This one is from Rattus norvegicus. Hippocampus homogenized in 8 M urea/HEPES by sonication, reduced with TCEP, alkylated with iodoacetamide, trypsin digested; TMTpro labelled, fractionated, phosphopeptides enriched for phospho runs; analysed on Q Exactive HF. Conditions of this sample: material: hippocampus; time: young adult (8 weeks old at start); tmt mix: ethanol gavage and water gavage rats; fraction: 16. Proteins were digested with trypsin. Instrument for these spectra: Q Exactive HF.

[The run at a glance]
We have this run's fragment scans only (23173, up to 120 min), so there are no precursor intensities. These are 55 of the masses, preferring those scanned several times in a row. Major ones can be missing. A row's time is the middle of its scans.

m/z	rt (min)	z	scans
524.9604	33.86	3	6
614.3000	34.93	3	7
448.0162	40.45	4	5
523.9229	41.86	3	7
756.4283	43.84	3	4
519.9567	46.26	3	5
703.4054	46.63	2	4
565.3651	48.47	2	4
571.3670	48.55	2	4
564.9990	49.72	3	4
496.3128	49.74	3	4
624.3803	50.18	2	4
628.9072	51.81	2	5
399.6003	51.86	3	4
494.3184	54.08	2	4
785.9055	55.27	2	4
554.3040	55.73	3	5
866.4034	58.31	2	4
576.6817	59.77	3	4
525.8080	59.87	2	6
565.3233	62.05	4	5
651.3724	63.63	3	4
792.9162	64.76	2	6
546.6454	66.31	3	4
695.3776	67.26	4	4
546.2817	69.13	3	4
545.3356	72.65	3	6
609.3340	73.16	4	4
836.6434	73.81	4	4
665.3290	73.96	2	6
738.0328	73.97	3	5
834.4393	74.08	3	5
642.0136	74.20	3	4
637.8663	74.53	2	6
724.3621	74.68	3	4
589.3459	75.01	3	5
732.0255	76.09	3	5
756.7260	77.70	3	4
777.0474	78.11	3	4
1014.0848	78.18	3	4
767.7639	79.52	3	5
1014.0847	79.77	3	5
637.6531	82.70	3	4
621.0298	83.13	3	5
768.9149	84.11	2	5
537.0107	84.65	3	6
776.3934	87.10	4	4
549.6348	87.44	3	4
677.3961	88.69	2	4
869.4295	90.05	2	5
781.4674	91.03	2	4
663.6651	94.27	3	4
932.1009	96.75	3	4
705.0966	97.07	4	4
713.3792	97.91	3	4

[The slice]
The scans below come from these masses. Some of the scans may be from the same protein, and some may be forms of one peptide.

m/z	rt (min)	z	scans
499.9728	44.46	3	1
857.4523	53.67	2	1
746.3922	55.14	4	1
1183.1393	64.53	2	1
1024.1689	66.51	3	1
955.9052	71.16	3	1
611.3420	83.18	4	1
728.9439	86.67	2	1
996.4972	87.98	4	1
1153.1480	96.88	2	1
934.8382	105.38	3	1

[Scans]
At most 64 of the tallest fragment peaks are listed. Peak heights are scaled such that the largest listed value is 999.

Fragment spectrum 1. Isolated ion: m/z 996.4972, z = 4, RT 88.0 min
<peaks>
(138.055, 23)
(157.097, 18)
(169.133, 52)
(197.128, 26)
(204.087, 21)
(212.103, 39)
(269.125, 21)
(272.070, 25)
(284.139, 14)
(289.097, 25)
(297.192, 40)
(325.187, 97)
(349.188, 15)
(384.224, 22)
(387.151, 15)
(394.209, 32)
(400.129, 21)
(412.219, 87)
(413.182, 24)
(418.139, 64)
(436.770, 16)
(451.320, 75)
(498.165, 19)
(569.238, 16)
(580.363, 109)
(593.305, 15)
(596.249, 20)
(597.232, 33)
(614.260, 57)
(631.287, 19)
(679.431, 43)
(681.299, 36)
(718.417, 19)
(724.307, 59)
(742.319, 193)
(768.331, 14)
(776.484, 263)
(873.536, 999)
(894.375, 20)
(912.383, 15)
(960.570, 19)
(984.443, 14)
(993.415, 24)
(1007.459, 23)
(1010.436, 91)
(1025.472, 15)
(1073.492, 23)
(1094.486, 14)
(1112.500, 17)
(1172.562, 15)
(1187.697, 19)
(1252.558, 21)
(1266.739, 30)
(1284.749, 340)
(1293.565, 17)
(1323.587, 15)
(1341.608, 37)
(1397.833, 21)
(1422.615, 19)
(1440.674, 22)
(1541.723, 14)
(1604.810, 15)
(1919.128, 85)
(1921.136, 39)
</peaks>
Assignments:
873.54  y5
1284.75  y10
776.48  y4
742.32  b6
580.36  y2
325.19  int. PVQ
1010.44  b9
412.22  int. PGGLS
451.32  y1
418.14  b3
724.31  b6-H2O
614.26  b5
169.13  int. PV-CO
679.43  y3
212.10  int. NP
681.30  int. PGNPWE
597.23  b5-NH3
1266.74  y10-H2O
197.13  int. PV
289.10  b2
272.07  b2-NH3
993.42  b9-NH3
413.18  int. PWE
269.13  int. PGN
1397.83  y11
400.13  b3-H2O
596.25  b5-H2O
960.57  y6
1187.70  y9
1422.62  b12
498.17  b4-NH3
1293.57  b11
593.31  int. PVQPGN
284.14  int. PW
Plausible peptides:
- QC[+57.0215]EPVQPGNPWESGSLSSAAVTSESLPGGLSPPVEK[+304.2071]	good
Source protein: Disks large homolog 1 (Dlg1, Q62696)

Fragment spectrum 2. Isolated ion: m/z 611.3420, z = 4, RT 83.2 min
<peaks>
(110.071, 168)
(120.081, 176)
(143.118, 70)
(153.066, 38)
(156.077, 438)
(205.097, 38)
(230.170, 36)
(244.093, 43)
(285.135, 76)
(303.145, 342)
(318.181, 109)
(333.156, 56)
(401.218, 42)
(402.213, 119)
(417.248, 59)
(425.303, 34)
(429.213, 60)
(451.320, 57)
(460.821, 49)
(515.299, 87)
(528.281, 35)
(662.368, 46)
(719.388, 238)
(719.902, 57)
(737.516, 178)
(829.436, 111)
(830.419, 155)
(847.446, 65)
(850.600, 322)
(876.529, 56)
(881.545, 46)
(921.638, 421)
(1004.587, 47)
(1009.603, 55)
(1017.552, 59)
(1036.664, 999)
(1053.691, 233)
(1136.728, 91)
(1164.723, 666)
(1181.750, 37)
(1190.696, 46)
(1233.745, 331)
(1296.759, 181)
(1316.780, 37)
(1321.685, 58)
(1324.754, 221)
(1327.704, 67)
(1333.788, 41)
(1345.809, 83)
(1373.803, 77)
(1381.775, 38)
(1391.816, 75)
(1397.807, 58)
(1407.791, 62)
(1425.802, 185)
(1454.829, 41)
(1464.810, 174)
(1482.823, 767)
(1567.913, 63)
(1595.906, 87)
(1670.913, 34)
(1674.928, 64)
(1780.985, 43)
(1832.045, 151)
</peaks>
Assignments:
1036.66  b4
1482.82  b8
1164.72  b5
156.08  y1
921.64  b3
303.15  y2
850.60  b2
719.39  y6
1324.75  b6
1425.80  b7
1296.76  a6
737.52  b1
120.08  imm F
1464.81  b8-H2O
110.07  imm H
830.42  y7-NH3
402.21  y3
318.18  int. GFL
1136.73  a5
515.30  y4
1595.91  b9
285.14  y2-H2O
847.45  y7
1567.91  a9
1407.79  b7-H2O
417.25  int. GFLV
1017.55  y9
1397.81  a7
333.16  int. QGF
662.37  y5
1780.99  b11
244.09  int. DQ
1454.83  a8
205.10  int. GF
Plausible peptides:
- [+304.2071]-K[+304.2071]LADQC[+57.0215]TGLQGFLVFH	firm
Source protein: Tubulin alpha-1A chain (Tuba1a, P68370) (or a close relative)

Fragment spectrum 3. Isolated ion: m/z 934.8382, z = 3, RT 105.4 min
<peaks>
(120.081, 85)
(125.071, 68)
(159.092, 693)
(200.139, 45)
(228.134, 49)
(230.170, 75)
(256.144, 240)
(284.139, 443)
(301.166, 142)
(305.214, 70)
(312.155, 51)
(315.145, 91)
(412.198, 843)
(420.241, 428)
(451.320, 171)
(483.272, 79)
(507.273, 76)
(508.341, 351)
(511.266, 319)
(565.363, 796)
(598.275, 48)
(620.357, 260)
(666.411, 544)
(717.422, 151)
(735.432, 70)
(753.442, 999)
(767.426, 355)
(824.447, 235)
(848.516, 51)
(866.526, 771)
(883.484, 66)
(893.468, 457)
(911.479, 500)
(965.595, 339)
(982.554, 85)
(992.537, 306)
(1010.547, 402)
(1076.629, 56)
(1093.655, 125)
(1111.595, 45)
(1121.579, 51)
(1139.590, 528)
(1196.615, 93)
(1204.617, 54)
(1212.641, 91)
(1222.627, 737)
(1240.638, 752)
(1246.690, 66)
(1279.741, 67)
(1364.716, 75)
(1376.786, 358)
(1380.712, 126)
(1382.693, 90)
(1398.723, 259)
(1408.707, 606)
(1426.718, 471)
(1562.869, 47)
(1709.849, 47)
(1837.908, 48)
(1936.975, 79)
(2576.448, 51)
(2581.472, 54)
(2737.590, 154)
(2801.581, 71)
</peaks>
Assignments:
753.44  y5
412.20  int. PWQ
565.36  y3
866.53  y6
1240.64  b9
1222.63  b9-H2O
159.09  imm W
1408.71  b10-H2O
666.41  y4
1139.59  b8
911.48  b6
1426.72  b10
893.47  b6-H2O
284.14  int. WP
420.24  b1
1010.55  b7
1376.79  y10
767.43  b4
508.34  y2
965.60  y7
511.27  int. PWQV
992.54  b7-H2O
620.36  b3
1398.72  a10
256.14  int. WP-CO
824.45  b5
451.32  y1
1093.66  y8
315.15  int. WQ
1212.64  a9
120.08  imm F
982.55  a7
1936.98  b14
507.27  b2
305.21  intact tag
735.43  y5-H2O
1279.74  y9
883.48  a6
1076.63  y8-NH3
1121.58  b8-H2O
848.52  y6-H2O
228.13  int. QV
598.28  int. WPWQ
1837.91  b13
1562.87  y11
1709.85  b12
1111.60  a8
200.14  int. QV-CO
Plausible peptides:
- [+304.2071]-N[+0.9840]SLFGSVETWPWQVLSTGGK[+304.2071]	firm
Source protein: Heme-binding protein 1 (Hebp1, A0A9K3Y6Z3)

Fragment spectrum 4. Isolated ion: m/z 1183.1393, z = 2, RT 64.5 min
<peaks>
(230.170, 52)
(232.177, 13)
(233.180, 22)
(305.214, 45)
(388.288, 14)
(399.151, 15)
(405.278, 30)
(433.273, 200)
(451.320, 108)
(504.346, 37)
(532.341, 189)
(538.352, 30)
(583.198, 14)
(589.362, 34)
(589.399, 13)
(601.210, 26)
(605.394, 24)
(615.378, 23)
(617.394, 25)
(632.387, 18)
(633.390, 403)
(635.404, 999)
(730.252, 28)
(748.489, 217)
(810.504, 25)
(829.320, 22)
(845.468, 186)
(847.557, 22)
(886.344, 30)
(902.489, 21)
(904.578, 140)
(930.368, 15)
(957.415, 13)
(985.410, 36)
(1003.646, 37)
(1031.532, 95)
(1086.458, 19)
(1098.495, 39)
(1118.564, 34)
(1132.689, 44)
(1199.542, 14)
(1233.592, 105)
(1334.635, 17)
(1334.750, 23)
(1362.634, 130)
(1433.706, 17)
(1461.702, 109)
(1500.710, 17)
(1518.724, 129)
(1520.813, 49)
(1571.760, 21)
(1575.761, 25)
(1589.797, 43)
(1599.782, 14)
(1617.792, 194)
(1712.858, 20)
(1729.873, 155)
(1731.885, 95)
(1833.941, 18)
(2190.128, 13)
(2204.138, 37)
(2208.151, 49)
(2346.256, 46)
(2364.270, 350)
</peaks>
Assignments:
635.40  y3
633.39  b3
748.49  y4
433.27  b1
1617.79  b13
532.34  b2
845.47  b5
904.58  y6
1362.63  b10
1518.72  b12
1461.70  b11
451.32  y1
1233.59  b9
1031.53  b7
1520.81  y12
305.21  intact tag
1132.69  y8
1589.80  a13
504.35  a2
1003.65  y7
1118.56  b8
405.28  a1
538.35  y2
601.21  int. PDGESD
617.39  y3-H2O
605.39  a3
615.38  b3-H2O
1334.75  y10
847.56  y5
902.49  b6
1712.86  b14-H2O
1833.94  y15
1500.71  b12-H2O
1433.71  a11
1334.64  a10
399.15  int. PDGE
1599.78  b13-H2O
Plausible peptides:
- [+304.2071]-QVTPDGESDEVGVIPSK[+304.2071]	firm
Source protein: Disks large homolog 1 (Dlg1, Q62696)

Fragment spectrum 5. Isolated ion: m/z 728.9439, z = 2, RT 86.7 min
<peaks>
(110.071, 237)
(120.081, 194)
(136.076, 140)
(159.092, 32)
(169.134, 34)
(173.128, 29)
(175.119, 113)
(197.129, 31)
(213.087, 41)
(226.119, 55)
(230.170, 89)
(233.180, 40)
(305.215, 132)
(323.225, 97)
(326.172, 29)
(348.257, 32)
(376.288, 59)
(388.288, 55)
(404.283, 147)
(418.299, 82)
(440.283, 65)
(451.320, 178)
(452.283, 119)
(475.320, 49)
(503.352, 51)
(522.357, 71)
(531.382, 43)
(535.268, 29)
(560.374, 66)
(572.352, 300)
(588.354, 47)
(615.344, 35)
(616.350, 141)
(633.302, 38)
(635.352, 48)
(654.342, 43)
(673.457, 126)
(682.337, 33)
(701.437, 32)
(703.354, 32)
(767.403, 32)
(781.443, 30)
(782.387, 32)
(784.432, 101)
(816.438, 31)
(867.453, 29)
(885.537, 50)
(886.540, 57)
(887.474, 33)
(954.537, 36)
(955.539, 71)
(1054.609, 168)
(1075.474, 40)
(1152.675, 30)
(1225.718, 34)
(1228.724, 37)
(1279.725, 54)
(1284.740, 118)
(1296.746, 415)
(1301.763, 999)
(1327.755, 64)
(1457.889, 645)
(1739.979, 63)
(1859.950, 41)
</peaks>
Assignments:
572.35  y5
404.28  b1
305.22  intact tag
673.46  b4
175.12  y1
784.43  y7
560.37  b3
376.29  a1
886.54  b6 13C
503.35  b2
885.54  b6
954.54  y9
767.40  y7-NH3
Plausible peptides:
- [+304.2071]-VVGLPDLLGNR	firm
Source protein: Telomere length regulation protein TEL2 homolog (Telo2, D3ZQ30)

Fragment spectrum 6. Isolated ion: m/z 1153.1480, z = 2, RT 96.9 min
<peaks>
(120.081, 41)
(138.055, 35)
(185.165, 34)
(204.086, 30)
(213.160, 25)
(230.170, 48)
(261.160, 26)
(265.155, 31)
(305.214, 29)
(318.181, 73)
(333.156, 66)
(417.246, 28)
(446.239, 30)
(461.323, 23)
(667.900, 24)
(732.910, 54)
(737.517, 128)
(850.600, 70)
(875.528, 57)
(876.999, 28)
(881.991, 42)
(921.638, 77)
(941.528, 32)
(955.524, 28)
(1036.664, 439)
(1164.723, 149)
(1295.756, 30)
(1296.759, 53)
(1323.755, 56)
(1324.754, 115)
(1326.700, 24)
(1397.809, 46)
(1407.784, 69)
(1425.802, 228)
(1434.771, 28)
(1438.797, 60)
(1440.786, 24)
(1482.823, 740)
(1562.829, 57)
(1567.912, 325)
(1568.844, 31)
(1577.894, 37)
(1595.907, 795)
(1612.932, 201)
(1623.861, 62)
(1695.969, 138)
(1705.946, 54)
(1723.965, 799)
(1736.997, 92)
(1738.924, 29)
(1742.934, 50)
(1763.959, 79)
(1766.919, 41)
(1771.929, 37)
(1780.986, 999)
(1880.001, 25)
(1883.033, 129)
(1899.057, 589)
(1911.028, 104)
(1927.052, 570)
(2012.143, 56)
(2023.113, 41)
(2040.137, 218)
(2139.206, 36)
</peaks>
Compared with scan 2, this peptide measures about 137.06 Da lighter. Recurring here: scan 2's b3, b4, b5, b6, b7, b8, b9 and b11. Shifted by that mass: scan 2's y3 to 265.16 (y2 here).
Assignments:
1780.99  b11
1723.97  b10
1595.91  b9
1482.82  b8
1036.66  b4
1567.91  a9
1425.80  b7
1164.72  b5
1695.97  a10
737.52  b1
1324.75  b6
1911.03  b12-NH3
1763.96  b11-NH3
921.64  b3
318.18  int. GFL
850.60  b2
1407.78  b7-H2O
333.16  int. QGF
1705.95  b10-H2O
732.91  b8-H2O^2
1296.76  a6
1397.81  a7
881.99  b11-H2O^2
2023.11  b13-H2O
120.08  imm F
1577.89  b9-H2O
185.17  int. LV-CO
265.16  y2
446.24  int. LQGF
305.21  intact tag
955.52  b12-H2O^2
261.16  int. FL
213.16  int. LV
Plausible peptides:
- [+304.2071]-K[+304.2071]LADQC[+57.0215]TGLQGFLVF	firm
Source protein: Tubulin alpha-1A chain (Tuba1a, P68370) (or a close relative)

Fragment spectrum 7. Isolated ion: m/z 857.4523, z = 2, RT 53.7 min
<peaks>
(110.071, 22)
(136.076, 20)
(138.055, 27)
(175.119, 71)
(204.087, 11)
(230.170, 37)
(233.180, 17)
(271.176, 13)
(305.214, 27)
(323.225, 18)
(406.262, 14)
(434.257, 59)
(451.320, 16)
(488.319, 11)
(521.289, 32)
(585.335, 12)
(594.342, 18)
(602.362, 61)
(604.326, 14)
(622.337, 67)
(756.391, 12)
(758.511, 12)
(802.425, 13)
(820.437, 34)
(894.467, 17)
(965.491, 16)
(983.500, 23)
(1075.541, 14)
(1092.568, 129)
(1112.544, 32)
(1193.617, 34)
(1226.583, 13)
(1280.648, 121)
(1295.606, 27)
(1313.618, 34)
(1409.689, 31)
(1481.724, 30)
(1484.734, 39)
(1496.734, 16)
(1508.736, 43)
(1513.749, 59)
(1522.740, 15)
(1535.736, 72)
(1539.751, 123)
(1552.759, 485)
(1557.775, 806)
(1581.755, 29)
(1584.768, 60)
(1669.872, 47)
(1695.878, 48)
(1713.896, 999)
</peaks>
Assignments:
1713.90  prec
1092.57  y9
1280.65  y11
175.12  y1
622.34  b3
602.36  y5
434.26  b1
820.44  b5
1193.62  y10
1313.62  b9
1112.54  b7
521.29  b2
1295.61  b9-H2O
305.21  intact tag
983.50  b6
136.08  imm Y
594.34  a3
894.47  y7
965.49  b6-H2O
604.33  b3-H2O
406.26  a1
1075.54  y9-NH3
802.43  b5-H2O
271.18  y2-NH3
1226.58  b8
585.34  y5-NH3
488.32  y4
Plausible peptides:
- [+304.2071]-ESTPTYENSLLR	firm
Source protein: Connector enhancer of kinase suppressor of Ras 2 (Cnksr2, A0ABK0LQ21)

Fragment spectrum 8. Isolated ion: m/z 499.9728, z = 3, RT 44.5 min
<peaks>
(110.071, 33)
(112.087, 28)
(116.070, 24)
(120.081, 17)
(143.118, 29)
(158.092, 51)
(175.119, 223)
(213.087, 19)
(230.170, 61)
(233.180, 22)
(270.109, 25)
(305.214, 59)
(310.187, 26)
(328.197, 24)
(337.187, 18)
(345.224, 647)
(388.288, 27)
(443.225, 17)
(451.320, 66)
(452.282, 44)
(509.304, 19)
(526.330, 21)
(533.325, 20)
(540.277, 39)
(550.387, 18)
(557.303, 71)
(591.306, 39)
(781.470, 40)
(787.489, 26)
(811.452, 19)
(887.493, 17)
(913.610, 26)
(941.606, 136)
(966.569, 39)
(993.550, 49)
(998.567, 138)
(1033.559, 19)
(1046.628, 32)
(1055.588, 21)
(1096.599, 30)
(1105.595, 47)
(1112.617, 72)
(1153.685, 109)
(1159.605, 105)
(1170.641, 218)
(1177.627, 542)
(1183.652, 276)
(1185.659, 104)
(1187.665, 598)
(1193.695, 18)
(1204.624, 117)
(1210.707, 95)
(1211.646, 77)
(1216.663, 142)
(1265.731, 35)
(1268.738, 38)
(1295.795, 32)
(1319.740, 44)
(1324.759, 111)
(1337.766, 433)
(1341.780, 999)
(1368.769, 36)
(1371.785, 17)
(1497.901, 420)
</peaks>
Assignments:
345.22  y3
1497.90  prec
175.12  y1
941.61  b3
1153.69  b5
1210.71  b6
557.30  y5
305.21  intact tag
158.09  y1-NH3
452.28  b1
540.28  y5-NH3
1046.63  y7
112.09  imm R-NH3
913.61  a3
270.11  int. PDG
328.20  y3-NH3
509.30  b2
443.23  y4-NH3
120.08  imm F
Plausible peptides:
- [+304.2071]-FGK[+304.2071]PDGLR	firm
Source protein: Palmitoyltransferase ZDHHC5 (Zdhhc5, Q2THW7)

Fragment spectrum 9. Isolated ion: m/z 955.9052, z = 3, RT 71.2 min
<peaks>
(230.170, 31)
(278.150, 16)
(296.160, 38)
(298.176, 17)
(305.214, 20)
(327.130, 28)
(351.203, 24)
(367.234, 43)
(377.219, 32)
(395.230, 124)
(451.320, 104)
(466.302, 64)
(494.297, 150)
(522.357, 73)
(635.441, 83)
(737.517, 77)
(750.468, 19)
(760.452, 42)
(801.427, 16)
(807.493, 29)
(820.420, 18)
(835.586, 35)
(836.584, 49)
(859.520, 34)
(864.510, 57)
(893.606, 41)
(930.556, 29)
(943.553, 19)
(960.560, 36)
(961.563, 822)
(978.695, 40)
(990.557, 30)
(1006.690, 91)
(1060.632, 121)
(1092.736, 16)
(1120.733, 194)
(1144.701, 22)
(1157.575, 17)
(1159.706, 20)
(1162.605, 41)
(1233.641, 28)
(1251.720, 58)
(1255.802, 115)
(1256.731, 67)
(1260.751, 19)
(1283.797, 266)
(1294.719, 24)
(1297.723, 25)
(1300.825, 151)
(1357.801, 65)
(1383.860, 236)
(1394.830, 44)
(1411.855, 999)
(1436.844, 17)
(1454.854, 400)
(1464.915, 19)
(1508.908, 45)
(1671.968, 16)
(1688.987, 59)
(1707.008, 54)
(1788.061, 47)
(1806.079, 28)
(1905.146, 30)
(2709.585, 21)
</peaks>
Assignments:
1411.86  b7
961.56  y7
1454.85  y12
1283.80  b6
1383.86  a7
1120.73  b5
494.30  int. PPTVV
395.23  int. PPTV
1060.63  y8
1255.80  a6
451.32  y1
1006.69  b4
635.44  y3
737.52  b1
522.36  y2
1357.80  y11
1688.99  b10-H2O
864.51  y6
1707.01  b10
836.58  b2
1788.06  b11-H2O
1508.91  b8
1394.83  b7-NH3
893.61  b3
978.70  a4
296.16  int. PPT
1905.15  b12
807.49  y5
327.13  int. PGGD
1806.08  b11
1159.71  y9
305.21  intact tag
750.47  y4
1260.75  y10
943.55  y7-H2O
1436.84  y12-H2O
298.18  int. PTV
1092.74  a5
278.15  int. PPT-H2O
Plausible peptides:
- [+304.2071]-K[+304.2071]VGINYQPPTVVPGGDLAK[+304.2071]	firm
Source protein: Tubulin alpha-1A chain (Tuba1a, P68370) (or a close relative)

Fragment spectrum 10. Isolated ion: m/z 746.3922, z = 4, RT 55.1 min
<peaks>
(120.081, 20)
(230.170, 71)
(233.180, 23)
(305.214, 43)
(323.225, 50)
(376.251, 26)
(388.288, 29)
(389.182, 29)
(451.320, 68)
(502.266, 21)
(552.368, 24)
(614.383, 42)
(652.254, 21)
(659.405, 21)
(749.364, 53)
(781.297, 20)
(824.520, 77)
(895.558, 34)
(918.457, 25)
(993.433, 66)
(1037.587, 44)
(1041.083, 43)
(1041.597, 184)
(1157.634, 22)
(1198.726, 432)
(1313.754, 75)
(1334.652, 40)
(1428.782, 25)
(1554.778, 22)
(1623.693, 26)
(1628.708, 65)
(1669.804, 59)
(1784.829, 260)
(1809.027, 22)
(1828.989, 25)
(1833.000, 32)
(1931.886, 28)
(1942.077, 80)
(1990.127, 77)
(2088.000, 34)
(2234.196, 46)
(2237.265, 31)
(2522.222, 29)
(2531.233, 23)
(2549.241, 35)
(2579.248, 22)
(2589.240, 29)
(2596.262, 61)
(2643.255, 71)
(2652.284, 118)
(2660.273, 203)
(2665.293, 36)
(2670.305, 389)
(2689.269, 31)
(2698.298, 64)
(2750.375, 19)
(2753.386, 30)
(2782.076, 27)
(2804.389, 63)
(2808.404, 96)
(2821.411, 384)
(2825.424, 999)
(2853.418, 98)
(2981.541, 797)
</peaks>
Assignments:
1198.73  y7
1784.83  b10
1990.13  y11
824.52  y4
1313.75  y8
451.32  y1
993.43  b6
1669.80  b9
749.36  b4
2234.20  y13
305.21  intact tag
614.38  y2
895.56  y5
2088.00  b12
1931.89  b11
376.25  b1
1428.78  y9
1554.78  b8
120.08  imm F
Plausible peptides:
- [+304.2071]-AEEDEDK[+304.2071]EDDFRAPLYK[+304.2071]	firm
Source protein: Palmitoyltransferase ZDHHC5 (Zdhhc5, Q2THW7)

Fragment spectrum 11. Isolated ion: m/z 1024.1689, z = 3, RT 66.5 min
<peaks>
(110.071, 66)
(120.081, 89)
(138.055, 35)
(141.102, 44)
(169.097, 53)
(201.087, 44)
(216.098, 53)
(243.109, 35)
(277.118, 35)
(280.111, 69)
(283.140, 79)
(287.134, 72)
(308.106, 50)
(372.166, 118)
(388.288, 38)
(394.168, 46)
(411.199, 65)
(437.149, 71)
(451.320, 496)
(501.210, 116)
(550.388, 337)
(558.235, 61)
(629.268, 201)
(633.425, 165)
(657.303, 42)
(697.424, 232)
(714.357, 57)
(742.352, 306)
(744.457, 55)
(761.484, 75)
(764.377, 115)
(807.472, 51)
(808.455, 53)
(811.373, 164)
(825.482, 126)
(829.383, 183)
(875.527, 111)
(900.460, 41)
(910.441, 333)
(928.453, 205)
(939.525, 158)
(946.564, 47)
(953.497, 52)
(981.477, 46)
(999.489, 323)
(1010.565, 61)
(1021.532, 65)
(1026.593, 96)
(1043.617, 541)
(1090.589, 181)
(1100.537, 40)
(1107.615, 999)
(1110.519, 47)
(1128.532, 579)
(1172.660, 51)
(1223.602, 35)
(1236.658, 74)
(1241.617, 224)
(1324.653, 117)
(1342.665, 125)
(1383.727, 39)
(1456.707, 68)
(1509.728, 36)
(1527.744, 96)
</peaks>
Assignments:
1107.62  y7
1128.53  b10
1043.62  y7-CH4SO
451.32  y1
550.39  y2
910.44  b8-H2O
999.49  b9
742.35  b6
697.42  y3
1241.62  b11
928.45  b8
629.27  b5
829.38  b7
1090.59  y7-NH3
633.43  y3-CH4SO
811.37  b7-H2O
939.53  y5
825.48  y4
1342.67  b12
372.17  b3
1324.65  b12-H2O
501.21  b4
764.38  b14^2
875.53  y5-CH4SO
1527.74  b14
120.08  imm F
283.14  int. PAN
761.48  y4-CH4SO
1236.66  y8
287.13  int. TNA
437.15  int. C[+57.0215]FE
280.11  int. C[+57.0215]F-CO
1456.71  b13
110.07  imm H
411.20  int. PANQ
1010.57  y6
558.24  int. YHEQ
714.36  a6
808.46  y4-NH3
169.10  int. PA
216.10  int. TN
1172.66  y8-CH4SO
807.47  y4-H2O
308.11  int. C[+57.0215]F
1110.52  b10-H2O
946.56  y6-CH4SO
981.48  b9-H2O
201.09  int. AE
141.10  int. PA-CO
657.30  int. PANQM[+15.9949]V
900.46  a8
1100.54  a10
1383.73  y9
1509.73  b14-H2O
277.12  int. FE
1223.60  b11-H2O
243.11  int. NQ
Plausible peptides:
- AYHEQLSVAEITNAC[+57.0215]FEPANQM[+15.9949]VK[+304.2071]	firm
Source protein: Tubulin alpha-1A chain (Tuba1a, P68370) (or a close relative)

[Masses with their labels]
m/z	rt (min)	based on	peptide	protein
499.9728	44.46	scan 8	[+304.2071]-FGK[+304.2071]PDGLR	Zdhhc5
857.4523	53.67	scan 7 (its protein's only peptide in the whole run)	[+304.2071]-ESTPTYENSLLR	Cnksr2 (rests on one peptide)
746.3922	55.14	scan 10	[+304.2071]-AEEDEDK[+304.2071]EDDFRAPLYK[+304.2071]	Zdhhc5
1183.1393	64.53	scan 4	[+304.2071]-QVTPDGESDEVGVIPSK[+304.2071]	Dlg1
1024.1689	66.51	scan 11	AYHEQLSVAEITNAC[+57.0215]FEPANQM[+15.9949]VK[+304.2071]	Tuba1a (or a close relative)
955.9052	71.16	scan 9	[+304.2071]-K[+304.2071]VGINYQPPTVVPGGDLAK[+304.2071]	Tuba1a (or a close relative)
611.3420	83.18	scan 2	[+304.2071]-K[+304.2071]LADQC[+57.0215]TGLQGFLVFH	Tuba1a (or a close relative)
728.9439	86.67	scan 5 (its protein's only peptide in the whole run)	[+304.2071]-VVGLPDLLGNR	Telo2 (rests on one peptide)
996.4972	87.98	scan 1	QC[+57.0215]EPVQPGNPWESGSLSSAAVTSESLPGGLSPPVEK[+304.2071]	Dlg1
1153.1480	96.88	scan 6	[+304.2071]-K[+304.2071]LADQC[+57.0215]TGLQGFLVF	Tuba1a (or a close relative)
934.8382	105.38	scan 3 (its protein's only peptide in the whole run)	[+304.2071]-N[+0.9840]SLFGSVETWPWQVLSTGGK[+304.2071]	Hebp1 (rests on one peptide)

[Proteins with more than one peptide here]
- Scans 1 and 4: 2 peptides of Disks large homolog 1 (Dlg1, Q62696). These scans cover residues 72-107 and 627-643 of its 911 residues.
- Scans 2, 6, 9 and 11: 4 peptides of Tubulin alpha-1A chain (Tuba1a, P68370). These scans cover residues 124-139, 281-304 and 352-370 of its 451 residues. Each could also come from a close relative.
- Scans 8 and 10: 2 peptides of Palmitoyltransferase ZDHHC5 (Zdhhc5, Q2THW7). These scans cover residues 76-92 and 608-615 of its 715 residues.